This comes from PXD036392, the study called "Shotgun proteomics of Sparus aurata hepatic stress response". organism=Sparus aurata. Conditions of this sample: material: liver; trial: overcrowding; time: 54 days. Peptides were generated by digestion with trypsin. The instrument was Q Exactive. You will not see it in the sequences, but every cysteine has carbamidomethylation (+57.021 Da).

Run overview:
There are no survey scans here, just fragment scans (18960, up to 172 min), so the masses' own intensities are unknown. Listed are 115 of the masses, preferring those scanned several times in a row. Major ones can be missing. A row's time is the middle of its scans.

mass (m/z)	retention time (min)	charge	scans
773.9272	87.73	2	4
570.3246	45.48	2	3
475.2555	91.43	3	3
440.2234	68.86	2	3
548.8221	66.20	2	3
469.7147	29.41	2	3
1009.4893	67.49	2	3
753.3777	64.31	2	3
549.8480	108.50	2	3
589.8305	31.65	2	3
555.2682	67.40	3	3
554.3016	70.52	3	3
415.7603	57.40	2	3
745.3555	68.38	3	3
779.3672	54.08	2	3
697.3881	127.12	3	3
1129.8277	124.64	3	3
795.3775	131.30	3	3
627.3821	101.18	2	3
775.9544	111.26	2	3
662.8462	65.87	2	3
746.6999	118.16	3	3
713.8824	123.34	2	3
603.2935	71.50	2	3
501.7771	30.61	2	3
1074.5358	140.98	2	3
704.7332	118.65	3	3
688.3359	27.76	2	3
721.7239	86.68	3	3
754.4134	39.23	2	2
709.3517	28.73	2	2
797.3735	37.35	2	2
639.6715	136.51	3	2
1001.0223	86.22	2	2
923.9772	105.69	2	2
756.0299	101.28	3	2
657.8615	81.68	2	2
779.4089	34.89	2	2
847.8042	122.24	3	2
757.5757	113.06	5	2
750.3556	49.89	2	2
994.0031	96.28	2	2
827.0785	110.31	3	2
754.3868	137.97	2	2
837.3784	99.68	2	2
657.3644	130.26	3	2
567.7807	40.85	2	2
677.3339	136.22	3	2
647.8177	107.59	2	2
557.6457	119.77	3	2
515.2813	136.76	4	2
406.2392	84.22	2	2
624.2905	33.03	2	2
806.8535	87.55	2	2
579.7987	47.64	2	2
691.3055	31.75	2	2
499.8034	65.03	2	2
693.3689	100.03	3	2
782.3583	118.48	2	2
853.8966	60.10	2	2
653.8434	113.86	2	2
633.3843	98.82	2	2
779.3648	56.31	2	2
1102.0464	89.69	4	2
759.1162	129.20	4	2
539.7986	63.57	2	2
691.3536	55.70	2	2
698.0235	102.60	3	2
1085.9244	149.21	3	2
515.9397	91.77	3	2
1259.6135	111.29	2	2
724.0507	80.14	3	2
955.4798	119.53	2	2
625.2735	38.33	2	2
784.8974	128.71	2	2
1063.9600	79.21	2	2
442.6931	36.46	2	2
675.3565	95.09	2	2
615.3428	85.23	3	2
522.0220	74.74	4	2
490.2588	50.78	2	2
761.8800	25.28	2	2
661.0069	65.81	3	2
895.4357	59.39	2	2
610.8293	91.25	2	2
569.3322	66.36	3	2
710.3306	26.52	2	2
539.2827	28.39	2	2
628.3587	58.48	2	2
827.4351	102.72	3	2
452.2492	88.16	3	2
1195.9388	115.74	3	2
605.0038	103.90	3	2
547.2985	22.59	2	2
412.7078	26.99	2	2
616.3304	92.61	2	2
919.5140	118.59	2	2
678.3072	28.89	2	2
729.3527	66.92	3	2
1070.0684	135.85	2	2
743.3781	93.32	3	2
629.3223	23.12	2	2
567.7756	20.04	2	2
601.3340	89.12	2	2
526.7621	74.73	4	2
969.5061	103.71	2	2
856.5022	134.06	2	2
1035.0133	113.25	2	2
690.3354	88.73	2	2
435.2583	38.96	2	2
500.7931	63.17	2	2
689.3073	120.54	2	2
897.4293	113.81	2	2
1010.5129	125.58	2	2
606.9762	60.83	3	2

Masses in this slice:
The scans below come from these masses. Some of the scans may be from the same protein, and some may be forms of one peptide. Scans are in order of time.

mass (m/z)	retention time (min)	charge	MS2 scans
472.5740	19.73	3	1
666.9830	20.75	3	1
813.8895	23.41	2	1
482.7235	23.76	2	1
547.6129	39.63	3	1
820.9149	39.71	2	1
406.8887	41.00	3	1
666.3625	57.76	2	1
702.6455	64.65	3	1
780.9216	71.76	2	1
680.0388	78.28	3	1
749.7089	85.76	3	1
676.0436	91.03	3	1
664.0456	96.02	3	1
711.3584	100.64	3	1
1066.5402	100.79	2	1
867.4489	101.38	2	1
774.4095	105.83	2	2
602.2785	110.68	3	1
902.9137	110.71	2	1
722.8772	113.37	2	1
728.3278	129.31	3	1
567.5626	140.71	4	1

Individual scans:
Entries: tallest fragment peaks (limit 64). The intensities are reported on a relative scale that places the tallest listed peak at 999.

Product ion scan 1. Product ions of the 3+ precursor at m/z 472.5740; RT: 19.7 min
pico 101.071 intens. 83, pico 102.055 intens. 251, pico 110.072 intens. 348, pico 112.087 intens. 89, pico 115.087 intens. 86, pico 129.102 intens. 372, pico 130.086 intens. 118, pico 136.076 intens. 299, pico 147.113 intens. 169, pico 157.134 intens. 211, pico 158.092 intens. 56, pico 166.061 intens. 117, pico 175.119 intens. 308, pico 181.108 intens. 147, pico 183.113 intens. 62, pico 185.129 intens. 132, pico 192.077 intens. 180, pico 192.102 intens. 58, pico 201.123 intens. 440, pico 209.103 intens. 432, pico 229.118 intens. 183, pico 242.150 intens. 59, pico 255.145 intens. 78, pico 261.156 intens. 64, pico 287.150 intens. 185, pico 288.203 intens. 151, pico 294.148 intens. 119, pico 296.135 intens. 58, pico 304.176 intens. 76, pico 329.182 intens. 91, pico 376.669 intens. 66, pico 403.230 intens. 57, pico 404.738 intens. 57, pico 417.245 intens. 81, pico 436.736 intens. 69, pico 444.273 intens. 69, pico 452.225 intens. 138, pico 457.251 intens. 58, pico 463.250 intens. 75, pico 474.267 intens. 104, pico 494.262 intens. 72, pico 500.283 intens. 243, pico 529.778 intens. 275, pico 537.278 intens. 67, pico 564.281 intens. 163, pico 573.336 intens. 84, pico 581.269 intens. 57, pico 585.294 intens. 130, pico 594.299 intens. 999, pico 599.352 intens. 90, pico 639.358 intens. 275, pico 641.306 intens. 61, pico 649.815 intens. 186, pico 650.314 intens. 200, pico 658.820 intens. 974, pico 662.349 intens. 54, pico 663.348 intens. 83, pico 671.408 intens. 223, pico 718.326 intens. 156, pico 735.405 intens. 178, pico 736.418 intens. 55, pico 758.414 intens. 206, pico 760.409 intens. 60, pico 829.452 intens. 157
Leading candidate: VEEAIRHENYR - 99%
What each peak is: immonium E at 102.055; immonium H at 110.072; immonium R-NH3 at 112.087; immonium Y at 136.076; internal AI-CO at 157.134; y1-NH3 at 158.092; y1 at 175.119; internal AI at 185.129; a2 at 201.123; b2 at 229.118; y3 at 452.225; y7²⁺ at 494.262; y8²⁺ at 529.778; y4 at 581.269; y9-H2O²⁺ at 585.294; y9²⁺ at 594.299; y10-H2O²⁺ at 649.815; y10-NH3²⁺ at 650.314; y10²⁺ at 658.820; y5 at 718.326

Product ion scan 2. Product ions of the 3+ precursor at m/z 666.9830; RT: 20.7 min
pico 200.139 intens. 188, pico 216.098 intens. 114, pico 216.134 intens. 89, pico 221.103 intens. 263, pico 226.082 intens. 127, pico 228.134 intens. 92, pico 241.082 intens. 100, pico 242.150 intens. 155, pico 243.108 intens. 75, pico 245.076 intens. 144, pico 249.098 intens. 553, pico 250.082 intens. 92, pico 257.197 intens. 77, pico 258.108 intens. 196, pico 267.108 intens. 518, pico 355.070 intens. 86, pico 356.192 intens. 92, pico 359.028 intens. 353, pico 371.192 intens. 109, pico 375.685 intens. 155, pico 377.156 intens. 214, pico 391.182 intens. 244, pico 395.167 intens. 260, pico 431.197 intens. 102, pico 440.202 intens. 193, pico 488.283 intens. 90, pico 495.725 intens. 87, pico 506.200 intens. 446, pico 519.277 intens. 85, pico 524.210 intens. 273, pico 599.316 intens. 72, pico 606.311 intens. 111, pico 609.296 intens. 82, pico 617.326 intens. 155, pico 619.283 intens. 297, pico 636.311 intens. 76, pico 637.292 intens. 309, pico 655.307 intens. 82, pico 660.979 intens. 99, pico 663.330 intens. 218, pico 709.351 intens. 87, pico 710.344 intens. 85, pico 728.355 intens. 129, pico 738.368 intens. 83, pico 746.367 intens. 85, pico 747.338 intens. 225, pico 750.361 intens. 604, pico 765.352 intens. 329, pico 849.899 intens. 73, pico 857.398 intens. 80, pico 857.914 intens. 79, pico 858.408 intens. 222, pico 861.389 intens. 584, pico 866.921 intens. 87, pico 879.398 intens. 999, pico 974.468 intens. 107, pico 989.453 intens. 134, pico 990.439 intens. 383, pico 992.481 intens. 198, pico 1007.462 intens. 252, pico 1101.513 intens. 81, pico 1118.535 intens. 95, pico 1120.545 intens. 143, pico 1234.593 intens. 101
Leading candidate: EHQELQNLQESGSKKED - 99%
What each peak is: internal NL-CO at 200.139; internal SK at 216.134; internal NL at 228.134; internal LQ at 242.150; internal QN at 243.108; y2-H2O at 245.076; b2-H2O at 249.098; internal KK at 257.197; internal QE at 258.108; b2 at 267.108; internal LQN at 356.192; internal QEL at 371.192; y7²⁺ at 375.685; b3-H2O at 377.156; y3 at 391.182; b3 at 395.167; b7-H2O²⁺ at 431.197; b7²⁺ at 440.202; y9-NH3²⁺ at 495.725; b4-H2O at 506.200; y4 at 519.277; b4 at 524.210; y5 at 606.311; a5 at 609.296; b5-H2O at 619.283; b5 at 637.292; precursor-H2O³⁺ at 660.979; y6 at 663.330; y13²⁺ at 738.368; b6-H2O at 747.338; y7 at 750.361; b6 at 765.352; y15-H2O²⁺ at 857.914; y15-NH3²⁺ at 858.408; b7-H2O at 861.389; y15²⁺ at 866.921; b7 at 879.398; b8-H2O at 974.468; y9-H2O at 989.453; y9-NH3 at 990.439; b8 at 992.481; y9 at 1007.462; b9 at 1120.545; y11 at 1234.593

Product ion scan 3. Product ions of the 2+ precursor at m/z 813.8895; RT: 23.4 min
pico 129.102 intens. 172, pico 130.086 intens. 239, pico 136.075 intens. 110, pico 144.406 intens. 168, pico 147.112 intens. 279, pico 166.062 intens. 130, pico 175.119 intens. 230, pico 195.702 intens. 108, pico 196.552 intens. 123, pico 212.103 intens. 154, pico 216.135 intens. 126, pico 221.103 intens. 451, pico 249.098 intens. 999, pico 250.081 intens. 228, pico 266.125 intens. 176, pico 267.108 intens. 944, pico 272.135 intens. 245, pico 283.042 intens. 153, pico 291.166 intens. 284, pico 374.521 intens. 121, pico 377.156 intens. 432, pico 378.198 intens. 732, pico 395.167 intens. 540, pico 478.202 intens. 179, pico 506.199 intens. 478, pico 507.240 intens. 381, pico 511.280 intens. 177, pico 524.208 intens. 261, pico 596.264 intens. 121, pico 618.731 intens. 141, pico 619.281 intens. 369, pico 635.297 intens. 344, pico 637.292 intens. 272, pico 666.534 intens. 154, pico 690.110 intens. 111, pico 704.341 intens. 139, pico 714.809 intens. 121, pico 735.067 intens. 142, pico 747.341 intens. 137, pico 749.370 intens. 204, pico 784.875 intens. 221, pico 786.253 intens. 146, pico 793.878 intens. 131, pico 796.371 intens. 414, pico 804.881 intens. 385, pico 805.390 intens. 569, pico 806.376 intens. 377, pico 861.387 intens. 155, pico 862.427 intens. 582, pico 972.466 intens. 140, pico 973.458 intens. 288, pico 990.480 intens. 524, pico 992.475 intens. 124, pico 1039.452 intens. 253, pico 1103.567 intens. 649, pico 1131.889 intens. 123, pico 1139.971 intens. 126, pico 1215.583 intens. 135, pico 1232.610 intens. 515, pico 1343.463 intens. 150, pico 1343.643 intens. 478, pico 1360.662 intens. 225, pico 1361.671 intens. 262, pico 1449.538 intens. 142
Against scan 2, this peptide measures about 372.16 Da lighter. Recurring here: that scan's b2, b3, b4, b5 and b8. Moved by the same mass: scan 2's y4 to 147.112 (y1 here), y6 to 291.166 (y3 here), y7 to 378.198 (y4 here), y9 to 635.297 (y6 here), y11 to 862.427 (y8 here).
Leading candidate: EHQELQNLQESGSK - 99%
What each peak is: y1-H2O at 129.102; y1-NH3 at 130.086; y1 at 147.112; y2-H2O at 216.135; b2-H2O at 249.098; internal HQ at 266.125; b2 at 267.108; y3 at 291.166; b3-H2O at 377.156; y4 at 378.198; b3 at 395.167; b4-H2O at 506.199; y5 at 507.240; b4 at 524.208; b5-H2O at 619.281; y6 at 635.297; b5 at 637.292; b6-H2O at 747.341; y13²⁺ at 749.370; precursor-H2O²⁺ at 804.881; precursor-H2O²⁺ M+1 at 805.390; b7-H2O at 861.387; y8 at 862.427; y9-H2O at 972.466; y9-NH3 at 973.458; y9 at 990.480; b8 at 992.475; y10 at 1103.567; y11-NH3 at 1215.583; y11 at 1232.610; y12-NH3 at 1343.643; y12 at 1360.662; y12 M+1 at 1361.671

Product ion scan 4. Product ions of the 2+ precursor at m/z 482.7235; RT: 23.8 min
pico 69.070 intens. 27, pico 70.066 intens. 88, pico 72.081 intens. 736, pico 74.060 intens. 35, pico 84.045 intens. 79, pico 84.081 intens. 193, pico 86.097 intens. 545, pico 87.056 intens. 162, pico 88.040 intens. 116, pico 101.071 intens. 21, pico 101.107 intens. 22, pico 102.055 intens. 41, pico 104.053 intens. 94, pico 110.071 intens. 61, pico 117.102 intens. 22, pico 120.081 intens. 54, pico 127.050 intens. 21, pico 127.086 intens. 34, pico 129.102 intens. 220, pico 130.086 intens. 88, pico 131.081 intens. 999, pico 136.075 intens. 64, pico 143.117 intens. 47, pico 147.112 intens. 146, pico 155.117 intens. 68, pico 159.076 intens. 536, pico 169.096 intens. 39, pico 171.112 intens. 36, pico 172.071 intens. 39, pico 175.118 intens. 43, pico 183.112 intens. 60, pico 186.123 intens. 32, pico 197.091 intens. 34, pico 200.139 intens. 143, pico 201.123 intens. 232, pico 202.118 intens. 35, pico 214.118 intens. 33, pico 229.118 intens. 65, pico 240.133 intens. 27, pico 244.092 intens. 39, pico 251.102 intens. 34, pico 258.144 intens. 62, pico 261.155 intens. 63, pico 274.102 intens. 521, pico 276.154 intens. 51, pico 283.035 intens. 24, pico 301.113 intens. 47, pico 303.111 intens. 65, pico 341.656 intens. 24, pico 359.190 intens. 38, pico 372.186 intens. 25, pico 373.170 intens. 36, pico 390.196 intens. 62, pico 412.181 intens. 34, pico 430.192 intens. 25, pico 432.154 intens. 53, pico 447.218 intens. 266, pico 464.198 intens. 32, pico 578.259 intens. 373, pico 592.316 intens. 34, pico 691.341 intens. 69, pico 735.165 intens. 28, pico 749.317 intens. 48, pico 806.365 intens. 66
Leading candidate: SADIMGNEK - 99%
What each peak is: immonium E-H2O at 84.045; immonium K-NH3 at 84.081; immonium L/I at 86.097; immonium N at 87.056; immonium D at 88.040; immonium K at 101.107; immonium E at 102.055; immonium M at 104.053; y1-H2O at 129.102; y1-NH3 at 130.086; a2 at 131.081; y1 at 147.112; b2 at 159.076; internal GN at 172.071; internal DI-CO at 201.123; internal DI at 229.118; internal NE at 244.092; y2-H2O at 258.144; b3 at 274.102; y2 at 276.154; internal GNE at 301.113; internal MGN at 303.111; y3-H2O at 372.186; y3-NH3 at 373.170; y3 at 390.196; y4-NH3 at 430.192; internal MGNE at 432.154; y4 at 447.218; y5 at 578.259; y6 at 691.341; y7 at 806.365

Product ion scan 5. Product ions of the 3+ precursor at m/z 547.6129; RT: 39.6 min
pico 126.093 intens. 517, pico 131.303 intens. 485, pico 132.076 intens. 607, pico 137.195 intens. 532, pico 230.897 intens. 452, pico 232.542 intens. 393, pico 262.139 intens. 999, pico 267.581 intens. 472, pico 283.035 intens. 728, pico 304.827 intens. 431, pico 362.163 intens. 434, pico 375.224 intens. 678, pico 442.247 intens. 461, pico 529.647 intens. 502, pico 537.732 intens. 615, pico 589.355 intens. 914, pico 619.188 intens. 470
Leading candidate: NQSEHTQVQTLLDK - 60%
What each peak is: y2 at 262.139; y3 at 375.224; y5 at 589.355

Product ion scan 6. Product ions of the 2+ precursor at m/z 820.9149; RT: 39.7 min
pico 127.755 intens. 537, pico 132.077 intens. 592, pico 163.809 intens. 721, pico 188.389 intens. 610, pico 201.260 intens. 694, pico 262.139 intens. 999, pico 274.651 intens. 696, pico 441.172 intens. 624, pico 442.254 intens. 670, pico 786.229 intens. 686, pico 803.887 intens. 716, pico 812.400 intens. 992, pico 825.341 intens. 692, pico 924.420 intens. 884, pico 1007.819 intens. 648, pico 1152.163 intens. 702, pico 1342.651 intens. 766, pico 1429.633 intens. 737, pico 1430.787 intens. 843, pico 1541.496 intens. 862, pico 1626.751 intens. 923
Leading candidate: NQSEHTQVQTLLDK - 60%
What each peak is: y2 at 262.139; b4-H2O at 441.172; precursor-NH3²⁺ at 812.400; b7 at 825.341; b8 at 924.420

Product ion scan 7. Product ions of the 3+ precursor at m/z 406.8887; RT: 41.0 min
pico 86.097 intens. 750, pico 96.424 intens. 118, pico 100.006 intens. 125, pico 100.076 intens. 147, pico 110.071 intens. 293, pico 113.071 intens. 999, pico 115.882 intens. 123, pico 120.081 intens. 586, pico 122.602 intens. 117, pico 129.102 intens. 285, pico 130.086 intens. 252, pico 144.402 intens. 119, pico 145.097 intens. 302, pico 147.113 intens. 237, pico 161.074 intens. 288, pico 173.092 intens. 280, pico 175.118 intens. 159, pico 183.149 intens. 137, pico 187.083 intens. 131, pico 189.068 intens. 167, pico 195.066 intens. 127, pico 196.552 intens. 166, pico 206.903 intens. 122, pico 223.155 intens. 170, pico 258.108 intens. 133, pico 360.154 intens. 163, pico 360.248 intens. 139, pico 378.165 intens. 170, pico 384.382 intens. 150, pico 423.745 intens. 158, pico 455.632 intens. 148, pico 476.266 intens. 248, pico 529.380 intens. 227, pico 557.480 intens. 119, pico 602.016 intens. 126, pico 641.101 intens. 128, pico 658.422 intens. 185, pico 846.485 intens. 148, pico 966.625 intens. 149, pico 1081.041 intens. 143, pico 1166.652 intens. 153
Leading candidate: ATAEGMELLRK - 99%
What each peak is: immonium L/I at 86.097; y1-H2O at 129.102; y1-NH3 at 130.086; a2 at 145.097; y1 at 147.113; b2 at 173.092; internal AEG at 258.108; y7²⁺ at 423.745; y4 at 529.380; y5 at 658.422; y7 at 846.485

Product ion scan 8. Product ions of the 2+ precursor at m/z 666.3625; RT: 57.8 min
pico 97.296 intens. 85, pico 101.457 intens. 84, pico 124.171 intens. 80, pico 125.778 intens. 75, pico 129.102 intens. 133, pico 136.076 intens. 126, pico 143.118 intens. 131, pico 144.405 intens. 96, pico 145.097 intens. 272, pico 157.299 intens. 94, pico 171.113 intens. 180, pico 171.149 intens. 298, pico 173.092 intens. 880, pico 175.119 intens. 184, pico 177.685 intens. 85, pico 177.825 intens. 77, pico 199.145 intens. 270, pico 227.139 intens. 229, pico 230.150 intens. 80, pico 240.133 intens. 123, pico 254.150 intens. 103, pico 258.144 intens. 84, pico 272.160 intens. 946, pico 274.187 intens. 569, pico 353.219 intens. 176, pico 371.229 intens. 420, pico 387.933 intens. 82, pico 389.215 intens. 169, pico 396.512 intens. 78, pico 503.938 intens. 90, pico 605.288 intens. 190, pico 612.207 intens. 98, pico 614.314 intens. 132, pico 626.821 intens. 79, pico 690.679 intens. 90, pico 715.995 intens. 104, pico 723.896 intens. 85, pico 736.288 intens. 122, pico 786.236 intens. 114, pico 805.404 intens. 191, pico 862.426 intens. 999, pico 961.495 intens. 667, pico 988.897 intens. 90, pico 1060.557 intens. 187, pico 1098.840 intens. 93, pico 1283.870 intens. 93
Leading candidate: TAVVVGTVTDDVR - 99%
What each peak is: internal AV-CO at 143.118; a2 at 145.097; internal AV at 171.113; internal VV-CO at 171.149; b2 at 173.092; y1 at 175.119; internal VV at 199.145; internal VGT-H2O at 240.133; b3-H2O at 254.150; internal VGT at 258.144; b3 at 272.160; y2 at 274.187; b4-H2O at 353.219; b4 at 371.229; y3 at 389.215; y5 at 605.288; y7 at 805.404; y8 at 862.426; y9 at 961.495; y10 at 1060.557

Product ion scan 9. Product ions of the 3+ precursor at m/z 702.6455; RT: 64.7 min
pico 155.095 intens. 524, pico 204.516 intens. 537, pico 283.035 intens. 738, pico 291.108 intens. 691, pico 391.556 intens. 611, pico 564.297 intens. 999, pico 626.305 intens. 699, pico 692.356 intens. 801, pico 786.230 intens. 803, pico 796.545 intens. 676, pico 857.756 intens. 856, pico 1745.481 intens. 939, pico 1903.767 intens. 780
Leading candidate: GGSMGMGSGGGAFSSSVQVSSSGK - 60%
What each peak is: y6 at 564.297; y7 at 692.356

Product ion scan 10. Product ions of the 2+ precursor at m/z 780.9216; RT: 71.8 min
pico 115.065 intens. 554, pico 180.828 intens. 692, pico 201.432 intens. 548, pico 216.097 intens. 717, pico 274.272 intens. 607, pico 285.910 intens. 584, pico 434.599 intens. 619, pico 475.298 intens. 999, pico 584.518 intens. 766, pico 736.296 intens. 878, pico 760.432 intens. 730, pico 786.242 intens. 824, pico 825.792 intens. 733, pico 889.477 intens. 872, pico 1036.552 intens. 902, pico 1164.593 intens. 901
Leading candidate: LPSVQFEVADATKR - 90%
What each peak is: y4 at 475.298; y7 at 760.432; y8 at 889.477; y9 at 1036.552; y10 at 1164.593

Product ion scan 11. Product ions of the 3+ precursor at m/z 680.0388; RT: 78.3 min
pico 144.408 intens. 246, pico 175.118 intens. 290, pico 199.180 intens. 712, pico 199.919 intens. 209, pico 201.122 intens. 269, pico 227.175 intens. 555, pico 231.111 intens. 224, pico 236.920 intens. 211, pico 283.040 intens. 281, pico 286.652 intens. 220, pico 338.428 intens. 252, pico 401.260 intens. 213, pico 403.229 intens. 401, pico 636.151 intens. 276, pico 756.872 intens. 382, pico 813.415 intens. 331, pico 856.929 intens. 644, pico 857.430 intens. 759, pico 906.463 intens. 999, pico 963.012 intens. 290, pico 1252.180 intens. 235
Leading candidate: ILVSLVQGAREEGPADVER - 90%
What each peak is: y1 at 175.118; a2 at 199.180; internal SL at 201.122; b2 at 227.175; y3 at 403.229; y14²⁺ at 756.872; y15²⁺ at 813.415; y16²⁺ at 856.929; y16²⁺ M+1 at 857.430; y17²⁺ at 906.463; y18²⁺ at 963.012

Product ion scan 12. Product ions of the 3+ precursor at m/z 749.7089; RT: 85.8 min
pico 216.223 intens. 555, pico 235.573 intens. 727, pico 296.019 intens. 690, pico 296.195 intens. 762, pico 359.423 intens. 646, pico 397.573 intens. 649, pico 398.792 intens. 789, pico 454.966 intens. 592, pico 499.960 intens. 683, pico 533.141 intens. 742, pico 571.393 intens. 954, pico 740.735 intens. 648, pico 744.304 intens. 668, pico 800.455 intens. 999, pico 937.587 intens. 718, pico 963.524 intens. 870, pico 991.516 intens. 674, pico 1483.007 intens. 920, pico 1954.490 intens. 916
Leading candidate: HENYRETPSAVYNDIGLLR - 60%
What each peak is: y5 at 571.393; y7 at 800.455; y8 at 963.524

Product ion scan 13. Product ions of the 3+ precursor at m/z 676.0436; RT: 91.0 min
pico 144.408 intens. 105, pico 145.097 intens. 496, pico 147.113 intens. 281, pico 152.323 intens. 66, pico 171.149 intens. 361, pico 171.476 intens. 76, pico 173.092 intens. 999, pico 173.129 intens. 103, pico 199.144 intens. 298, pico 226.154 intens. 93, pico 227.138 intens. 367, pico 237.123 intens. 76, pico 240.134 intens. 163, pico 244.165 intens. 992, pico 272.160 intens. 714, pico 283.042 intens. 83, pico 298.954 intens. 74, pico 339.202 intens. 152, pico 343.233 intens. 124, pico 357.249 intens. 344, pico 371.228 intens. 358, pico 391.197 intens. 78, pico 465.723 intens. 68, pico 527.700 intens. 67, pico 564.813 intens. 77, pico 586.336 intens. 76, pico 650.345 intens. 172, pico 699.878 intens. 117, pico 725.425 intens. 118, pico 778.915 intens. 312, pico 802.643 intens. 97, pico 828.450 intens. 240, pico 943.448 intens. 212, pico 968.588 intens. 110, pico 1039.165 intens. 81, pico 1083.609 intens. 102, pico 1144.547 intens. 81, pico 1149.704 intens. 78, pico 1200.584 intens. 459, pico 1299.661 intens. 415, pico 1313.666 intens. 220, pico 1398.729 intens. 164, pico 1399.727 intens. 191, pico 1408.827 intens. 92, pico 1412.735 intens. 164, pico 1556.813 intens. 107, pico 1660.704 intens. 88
Compared with scan 8, the neutral mass is about 694.40 Da heavier. The peaks in common include that scan's b2, b3 and b4. Shifted by that mass: scan 8's y2 to 968.588 (y8 here), y3 to 1083.609 (y9 here), y8 to 1556.813 (y14 here).
Leading candidate: TAVVVGTVTDDVRIQDLPK - 99%
What each peak is: a2 at 145.097; y1 at 147.113; internal VV-CO at 171.149; b2 at 173.092; internal VV at 199.144; y2-H2O at 226.154; y2-NH3 at 227.138; y2 at 244.165; b3 at 272.160; a4 at 343.233; y3 at 357.249; b4 at 371.228; y11²⁺ at 650.345; y12²⁺ at 699.878; y14²⁺ at 778.915; y15²⁺ at 828.450; y8 at 968.588; y9 at 1083.609; y14 at 1556.813

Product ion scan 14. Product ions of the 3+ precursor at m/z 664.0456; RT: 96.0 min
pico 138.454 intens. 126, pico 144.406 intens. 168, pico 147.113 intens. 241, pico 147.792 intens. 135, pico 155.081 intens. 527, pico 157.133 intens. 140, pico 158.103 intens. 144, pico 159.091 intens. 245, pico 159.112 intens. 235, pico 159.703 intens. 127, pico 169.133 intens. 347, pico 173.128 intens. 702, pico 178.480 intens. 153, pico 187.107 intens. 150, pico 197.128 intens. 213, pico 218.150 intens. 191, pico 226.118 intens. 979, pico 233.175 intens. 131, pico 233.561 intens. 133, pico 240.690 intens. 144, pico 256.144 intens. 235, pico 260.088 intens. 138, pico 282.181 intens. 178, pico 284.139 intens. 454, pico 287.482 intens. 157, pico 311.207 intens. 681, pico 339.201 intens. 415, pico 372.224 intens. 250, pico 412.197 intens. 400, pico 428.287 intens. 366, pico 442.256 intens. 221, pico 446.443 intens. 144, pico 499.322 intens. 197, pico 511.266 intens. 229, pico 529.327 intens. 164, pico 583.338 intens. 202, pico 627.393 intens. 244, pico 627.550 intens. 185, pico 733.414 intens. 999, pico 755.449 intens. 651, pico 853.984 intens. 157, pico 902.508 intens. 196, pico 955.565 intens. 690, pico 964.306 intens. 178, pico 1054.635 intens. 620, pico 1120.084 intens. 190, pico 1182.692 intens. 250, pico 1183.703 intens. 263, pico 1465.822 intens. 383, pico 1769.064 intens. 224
Leading candidate: VSPGAIPWQVSIQVRPQK - 99%
What each peak is: y1 at 147.113; immonium W at 159.091; a2 at 159.112; b2 at 187.107; internal PGA at 226.118; internal AIP at 282.181; internal PGAI at 339.201; y3 at 372.224; internal PWQ at 412.197; internal PWQV at 511.266; y10-NH3²⁺ at 583.338; y5 at 627.393; y12²⁺ at 733.414; y6 at 755.449; y15²⁺ at 853.984; y16²⁺ at 902.508; y8 at 955.565; y9 at 1054.635; y10 at 1182.692; y10 M+1 at 1183.703; y12 at 1465.822

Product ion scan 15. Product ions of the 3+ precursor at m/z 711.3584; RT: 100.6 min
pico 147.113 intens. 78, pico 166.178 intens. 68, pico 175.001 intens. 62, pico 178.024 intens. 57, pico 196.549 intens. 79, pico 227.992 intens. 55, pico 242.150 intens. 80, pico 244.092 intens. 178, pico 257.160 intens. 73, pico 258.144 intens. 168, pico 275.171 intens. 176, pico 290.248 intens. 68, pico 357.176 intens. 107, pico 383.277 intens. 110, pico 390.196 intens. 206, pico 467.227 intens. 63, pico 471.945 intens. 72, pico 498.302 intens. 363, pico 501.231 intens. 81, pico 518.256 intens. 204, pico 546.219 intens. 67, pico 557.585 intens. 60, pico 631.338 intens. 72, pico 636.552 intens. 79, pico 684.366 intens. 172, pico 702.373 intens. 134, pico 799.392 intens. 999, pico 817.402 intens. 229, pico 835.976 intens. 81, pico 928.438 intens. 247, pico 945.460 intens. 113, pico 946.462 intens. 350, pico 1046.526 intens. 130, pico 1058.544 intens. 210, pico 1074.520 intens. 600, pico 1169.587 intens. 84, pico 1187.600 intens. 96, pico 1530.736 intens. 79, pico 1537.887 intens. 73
Leading candidate: RLLDGEDFQLQDALQDQK - 99%
What each peak is: y1 at 147.113; internal QL at 242.150; internal QD at 244.092; y2-H2O at 257.160; y2-NH3 at 258.144; y2 at 275.171; internal LQD at 357.176; b3 at 383.277; y3 at 390.196; b4 at 498.302; y4-NH3 at 501.231; y4 at 518.256; y5 at 631.338; b6 at 684.366; y6 at 702.373; b7 at 799.392; y7 at 817.402; y8 at 945.460; b8 at 946.462; a9 at 1046.526; y9 at 1058.544; b9 at 1074.520; b10-H2O at 1169.587; b10 at 1187.600

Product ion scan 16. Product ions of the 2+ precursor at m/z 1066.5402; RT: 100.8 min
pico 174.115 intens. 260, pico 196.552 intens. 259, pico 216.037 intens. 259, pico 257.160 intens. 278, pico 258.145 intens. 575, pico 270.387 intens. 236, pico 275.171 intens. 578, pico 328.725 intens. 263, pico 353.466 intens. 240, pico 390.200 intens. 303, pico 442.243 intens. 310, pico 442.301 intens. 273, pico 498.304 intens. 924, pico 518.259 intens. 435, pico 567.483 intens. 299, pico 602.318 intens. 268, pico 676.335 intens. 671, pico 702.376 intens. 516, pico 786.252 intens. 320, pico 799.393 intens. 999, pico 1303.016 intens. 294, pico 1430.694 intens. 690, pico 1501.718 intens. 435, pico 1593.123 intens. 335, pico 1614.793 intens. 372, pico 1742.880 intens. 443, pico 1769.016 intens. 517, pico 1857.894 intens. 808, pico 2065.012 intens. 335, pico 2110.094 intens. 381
Same neutral mass as scan 15, at another charge and at about the same time. Shared peaks include that scan's b4, b7, y2, y3, y4 and y6.
Leading candidate: RLLDGEDFQLQDALQDQK - 90%
What each peak is: y2-H2O at 257.160; y2-NH3 at 258.145; y2 at 275.171; y3 at 390.200; b4 at 498.304; y4 at 518.259; y6 at 702.376; b7 at 799.393; b12 at 1430.694; b13 at 1501.718; b14 at 1614.793; b15 at 1742.880; b16 at 1857.894

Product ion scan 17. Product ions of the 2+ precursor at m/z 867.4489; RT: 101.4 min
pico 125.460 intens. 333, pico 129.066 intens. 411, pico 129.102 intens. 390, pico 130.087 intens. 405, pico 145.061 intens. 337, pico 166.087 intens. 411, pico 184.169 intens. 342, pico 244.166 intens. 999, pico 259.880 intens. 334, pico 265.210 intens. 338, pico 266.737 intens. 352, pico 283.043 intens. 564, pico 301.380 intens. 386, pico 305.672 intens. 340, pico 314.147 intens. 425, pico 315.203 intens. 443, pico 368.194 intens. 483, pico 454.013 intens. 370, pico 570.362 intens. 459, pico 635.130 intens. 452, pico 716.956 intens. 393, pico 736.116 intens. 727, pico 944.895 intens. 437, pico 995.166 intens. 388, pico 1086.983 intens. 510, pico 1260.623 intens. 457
Leading candidate: AGGQVM(+15.99)TFDQLALAAPK - 90%
What each peak is: b2 at 129.066; y1-H2O at 129.102; y1-NH3 at 130.087; y2 at 244.166; b4 at 314.147; y3 at 315.203; y6 at 570.362

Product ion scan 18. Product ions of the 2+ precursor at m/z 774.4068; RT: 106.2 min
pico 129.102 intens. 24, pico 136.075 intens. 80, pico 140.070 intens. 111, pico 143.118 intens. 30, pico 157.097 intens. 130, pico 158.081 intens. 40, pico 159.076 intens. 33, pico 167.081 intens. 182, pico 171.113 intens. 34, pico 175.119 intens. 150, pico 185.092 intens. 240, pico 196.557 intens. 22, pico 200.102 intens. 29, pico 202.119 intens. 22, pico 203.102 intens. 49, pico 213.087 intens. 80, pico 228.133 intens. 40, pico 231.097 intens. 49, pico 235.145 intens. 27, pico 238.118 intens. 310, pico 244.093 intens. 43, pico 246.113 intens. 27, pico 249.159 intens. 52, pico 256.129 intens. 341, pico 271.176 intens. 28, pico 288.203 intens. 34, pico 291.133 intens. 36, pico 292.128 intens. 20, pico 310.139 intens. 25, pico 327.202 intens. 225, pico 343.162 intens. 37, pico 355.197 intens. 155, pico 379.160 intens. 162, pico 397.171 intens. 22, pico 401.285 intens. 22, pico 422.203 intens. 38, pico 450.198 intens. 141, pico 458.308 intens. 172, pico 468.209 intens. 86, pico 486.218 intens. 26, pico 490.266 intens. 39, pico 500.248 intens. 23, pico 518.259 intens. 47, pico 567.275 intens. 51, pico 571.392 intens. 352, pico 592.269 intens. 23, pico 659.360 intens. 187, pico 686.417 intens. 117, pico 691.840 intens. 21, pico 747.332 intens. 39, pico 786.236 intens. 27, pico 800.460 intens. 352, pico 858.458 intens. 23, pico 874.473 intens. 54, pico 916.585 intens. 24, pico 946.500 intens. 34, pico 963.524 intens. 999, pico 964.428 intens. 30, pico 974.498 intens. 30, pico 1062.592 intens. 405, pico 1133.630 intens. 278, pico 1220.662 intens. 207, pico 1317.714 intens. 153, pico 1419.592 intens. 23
Leading candidate: ETPSAVYNDIGLLR - 99%
What each peak is: immonium Y at 136.075; internal AV-CO at 143.118; internal PS-CO at 157.097; internal SA at 159.076; internal PS-H2O at 167.081; internal AV at 171.113; y1 at 175.119; internal PS at 185.092; a2 at 203.102; b2-H2O at 213.087; b2 at 231.097; internal PSA-H2O at 238.118; internal PSA at 256.129; y2-NH3 at 271.176; y2 at 288.203; b3-H2O at 310.139; internal NDI at 343.162; internal PSAV at 355.197; b4-H2O at 397.171; y3 at 401.285; y4 at 458.308; b5-H2O at 468.209; b5 at 486.218; internal PSAVY at 518.259; b6-H2O at 567.275; y5 at 571.392; y12²⁺ at 659.360; y6 at 686.417; y7 at 800.460; y8-NH3 at 946.500; y8 at 963.524; y9 at 1062.592; y10 at 1133.630; y11 at 1220.662; y12 at 1317.714

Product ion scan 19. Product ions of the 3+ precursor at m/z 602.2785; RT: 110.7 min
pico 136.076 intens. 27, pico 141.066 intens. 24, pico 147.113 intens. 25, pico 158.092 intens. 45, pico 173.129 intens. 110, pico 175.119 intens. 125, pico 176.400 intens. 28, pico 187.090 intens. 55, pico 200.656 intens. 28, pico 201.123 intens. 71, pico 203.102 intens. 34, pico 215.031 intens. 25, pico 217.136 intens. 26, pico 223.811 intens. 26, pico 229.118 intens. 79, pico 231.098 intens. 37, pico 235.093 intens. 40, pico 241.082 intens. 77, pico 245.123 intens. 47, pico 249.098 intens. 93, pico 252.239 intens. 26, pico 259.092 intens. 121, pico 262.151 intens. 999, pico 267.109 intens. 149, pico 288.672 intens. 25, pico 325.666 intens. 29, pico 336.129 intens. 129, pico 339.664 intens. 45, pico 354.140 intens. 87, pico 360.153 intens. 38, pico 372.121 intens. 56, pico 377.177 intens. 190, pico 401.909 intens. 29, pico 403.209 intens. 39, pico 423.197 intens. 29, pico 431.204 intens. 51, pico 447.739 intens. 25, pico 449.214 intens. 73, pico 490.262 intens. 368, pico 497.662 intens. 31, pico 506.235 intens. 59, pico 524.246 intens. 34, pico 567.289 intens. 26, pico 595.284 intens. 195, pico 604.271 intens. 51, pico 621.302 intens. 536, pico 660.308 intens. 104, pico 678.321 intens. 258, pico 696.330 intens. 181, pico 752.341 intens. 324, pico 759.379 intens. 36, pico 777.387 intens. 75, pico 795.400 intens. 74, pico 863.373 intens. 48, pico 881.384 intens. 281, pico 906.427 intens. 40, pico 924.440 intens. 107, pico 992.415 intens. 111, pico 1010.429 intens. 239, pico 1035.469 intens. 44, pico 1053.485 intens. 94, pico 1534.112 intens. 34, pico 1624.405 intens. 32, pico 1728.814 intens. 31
Leading candidate: EHSIGATVEEMMLDSR - 99%
What each peak is: y1-NH3 at 158.092; internal SI-CO at 173.129; y1 at 175.119; internal SI at 201.123; internal VE at 229.118; internal EE-CO at 231.098; internal EE-H2O at 241.082; y2-NH3 at 245.123; b2-H2O at 249.098; internal EE at 259.092; y2 at 262.151; b2 at 267.109; b3-H2O at 336.129; b7-H2O²⁺ at 339.664; b3 at 354.140; y3-NH3 at 360.153; y3 at 377.177; b4-H2O at 449.214; y4 at 490.262; b5-H2O at 506.235; b5 at 524.246; a6 at 567.289; b6 at 595.284; y5-NH3 at 604.271; y5 at 621.302; b7-H2O at 678.321; b7 at 696.330; y6 at 752.341; b8-H2O at 777.387; b8 at 795.400; y7-H2O at 863.373; y7 at 881.384; b9-H2O at 906.427; b9 at 924.440; y8-H2O at 992.415; y8 at 1010.429; b10-H2O at 1035.469; b10 at 1053.485

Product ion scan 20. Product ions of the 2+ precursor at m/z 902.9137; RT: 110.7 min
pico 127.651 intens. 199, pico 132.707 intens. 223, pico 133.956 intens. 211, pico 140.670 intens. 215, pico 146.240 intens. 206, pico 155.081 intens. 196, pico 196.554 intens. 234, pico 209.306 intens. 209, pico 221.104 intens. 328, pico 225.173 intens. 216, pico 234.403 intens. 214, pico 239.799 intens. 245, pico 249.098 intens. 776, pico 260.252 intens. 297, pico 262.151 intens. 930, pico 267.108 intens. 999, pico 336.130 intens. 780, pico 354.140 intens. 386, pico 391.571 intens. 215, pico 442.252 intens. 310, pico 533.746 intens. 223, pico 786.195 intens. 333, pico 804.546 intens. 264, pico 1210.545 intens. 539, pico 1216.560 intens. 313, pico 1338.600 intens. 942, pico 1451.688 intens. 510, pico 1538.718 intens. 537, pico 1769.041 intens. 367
Same neutral mass as scan 19, in a different charge state and at about the same time. The peaks in common include scan 19's b2, b3 and y2.
Leading candidate: EHSIGATVEEMMLDSR - 90%
What each peak is: b2-H2O at 249.098; y2 at 262.151; b2 at 267.108; b3-H2O at 336.130; b3 at 354.140; y10 at 1210.545; y12 at 1338.600; y13 at 1451.688; y14 at 1538.718

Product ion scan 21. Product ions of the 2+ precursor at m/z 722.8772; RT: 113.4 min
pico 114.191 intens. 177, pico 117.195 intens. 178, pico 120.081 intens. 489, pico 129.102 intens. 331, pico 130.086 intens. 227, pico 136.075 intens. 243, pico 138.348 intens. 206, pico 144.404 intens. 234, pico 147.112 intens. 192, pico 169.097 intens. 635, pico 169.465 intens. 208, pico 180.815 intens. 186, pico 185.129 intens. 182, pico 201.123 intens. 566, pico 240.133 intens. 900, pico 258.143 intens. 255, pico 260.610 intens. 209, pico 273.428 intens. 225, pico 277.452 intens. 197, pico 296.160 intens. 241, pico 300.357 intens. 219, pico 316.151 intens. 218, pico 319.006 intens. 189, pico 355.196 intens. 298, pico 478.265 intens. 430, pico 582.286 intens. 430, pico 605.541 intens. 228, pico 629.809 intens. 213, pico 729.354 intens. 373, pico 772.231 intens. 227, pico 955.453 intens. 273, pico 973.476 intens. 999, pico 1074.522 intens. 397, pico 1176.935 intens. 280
Leading candidate: VSALTPFFGYAGSK - 90%
What each peak is: immonium F at 120.081; y1-H2O at 129.102; y1-NH3 at 130.086; immonium Y at 136.075; y1 at 147.112; b2-H2O at 169.097; internal AL at 185.129; b3-H2O at 240.133; b3 at 258.143; y6 at 582.286; y7 at 729.354; y9 at 973.476; y10 at 1074.522

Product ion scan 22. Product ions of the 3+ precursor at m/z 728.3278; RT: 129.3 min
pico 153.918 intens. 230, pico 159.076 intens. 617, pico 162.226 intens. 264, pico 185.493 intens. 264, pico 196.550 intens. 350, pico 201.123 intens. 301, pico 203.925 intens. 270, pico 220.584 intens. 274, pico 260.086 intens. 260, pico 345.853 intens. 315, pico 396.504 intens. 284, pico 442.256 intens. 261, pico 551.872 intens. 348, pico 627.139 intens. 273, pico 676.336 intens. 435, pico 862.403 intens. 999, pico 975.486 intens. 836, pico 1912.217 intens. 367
Leading candidate: DAYGSDIEEDIIADTSGHFK - 60%
What each peak is: a2 at 159.076; internal GSD at 260.086; y6 at 676.336; y8 at 862.403; y9 at 975.486

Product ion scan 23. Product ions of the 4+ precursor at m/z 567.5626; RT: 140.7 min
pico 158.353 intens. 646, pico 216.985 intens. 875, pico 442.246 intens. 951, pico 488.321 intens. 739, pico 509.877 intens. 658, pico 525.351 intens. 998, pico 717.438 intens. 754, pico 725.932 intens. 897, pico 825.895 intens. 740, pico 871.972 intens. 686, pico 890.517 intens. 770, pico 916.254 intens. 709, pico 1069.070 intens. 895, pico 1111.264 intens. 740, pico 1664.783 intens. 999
Leading candidate: MNLESEIEALKEELIHLKK - 60%
What each peak is: y4 at 525.351; y12²⁺ at 725.932; y15²⁺ at 890.517

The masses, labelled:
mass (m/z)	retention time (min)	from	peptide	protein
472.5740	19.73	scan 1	VEEAIRHENYR	trypsin (A0A671WY39)
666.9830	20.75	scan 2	EHQELQNLQESGSKKED	Endoplasmic reticulum transmembrane protein (A0A671XUG3)
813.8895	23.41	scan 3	EHQELQNLQESGSK	Endoplasmic reticulum transmembrane protein (A0A671XUG3)
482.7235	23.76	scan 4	SADIMGNEK	Keratin 18a, tandem duplicate 1 (A0A671U6B7) (or a close relative)
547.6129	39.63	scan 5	NQSEHTQVQTLLDK (uncertain)	SLC27A6, if the peptide is right
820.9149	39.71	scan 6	NQSEHTQVQTLLDK (uncertain)	SLC27A6, if the peptide is right
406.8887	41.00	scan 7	ATAEGMELLRK	Endoplasmic reticulum transmembrane protein (A0A671XUG3)
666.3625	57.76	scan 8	TAVVVGTVTDDVR	RPL18
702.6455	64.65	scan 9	GGSMGMGSGGGAFSSSVQVSSSGK (uncertain)	Keratin 18a, tandem duplicate 1 (A0A671U6B7) (or a close relative), if the peptide is right
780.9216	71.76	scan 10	LPSVQFEVADATKR	pmt
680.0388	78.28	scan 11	ILVSLVQGAREEGPADVER	ANXA6
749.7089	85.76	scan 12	HENYRETPSAVYNDIGLLR (uncertain)	trypsin (A0A671WY39), if the peptide is right
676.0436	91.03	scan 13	TAVVVGTVTDDVRIQDLPK	RPL18
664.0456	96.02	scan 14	VSPGAIPWQVSIQVRPQK	trypsin (A0A671WY39)
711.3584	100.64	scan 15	RLLDGEDFQLQDALQDQK	Keratin 18a, tandem duplicate 1 (A0A671U6B7) (or a close relative)
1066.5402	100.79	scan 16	RLLDGEDFQLQDALQDQK	Keratin 18a, tandem duplicate 1 (A0A671U6B7) (or a close relative)
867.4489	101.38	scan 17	AGGQVM(+15.99)TFDQLALAAPK	RPL18
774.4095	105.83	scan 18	ETPSAVYNDIGLLR	trypsin (A0A671WY39)
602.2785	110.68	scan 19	EHSIGATVEEMMLDSR	pmt
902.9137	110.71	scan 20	EHSIGATVEEMMLDSR	pmt
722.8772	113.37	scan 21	VSALTPFFGYAGSK	SLC27A6
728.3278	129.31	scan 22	DAYGSDIEEDIIADTSGHFK (uncertain)	ANXA6, if the peptide is right
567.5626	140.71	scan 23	MNLESEIEALKEELIHLKK (uncertain)	Keratin 18a, tandem duplicate 1 (A0A671U6B7) (or a close relative), if the peptide is right

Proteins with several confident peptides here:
- Scans 1, 14 and 18: 3 peptides of trypsin (LOC115596837, A0A671WY39). These scans cover residues 389-406 and 459-483 of its 628 residues. Scan 12 may belong here too.
- Scans 2, 3 and 7: 3 peptides of Endoplasmic reticulum transmembrane protein (A0A671XUG3). These scans cover residues 169-179 and 222-238 of its 238 residues.
- Scans 4, 15 and 16: 2 peptides of Keratin 18a, tandem duplicate 1 (LOC115585319, A0A671U6B7). These scans cover residues 74-82 and 383-400 of its 427 residues. Scans 9 and 23 may belong here too.
- Scans 8, 13 and 17: 3 peptides of Ribosomal protein L18 (RPL18, A0A671XAA5). These scans cover residues 118-136 and 155-171 of its 227 residues.
- Scans 10, 19 and 20: 2 peptides of phosphoethanolamine N-methyltransferase (pmt, A0A671VYI3). These scans cover residues 14-29 and 330-343 of its 492 residues.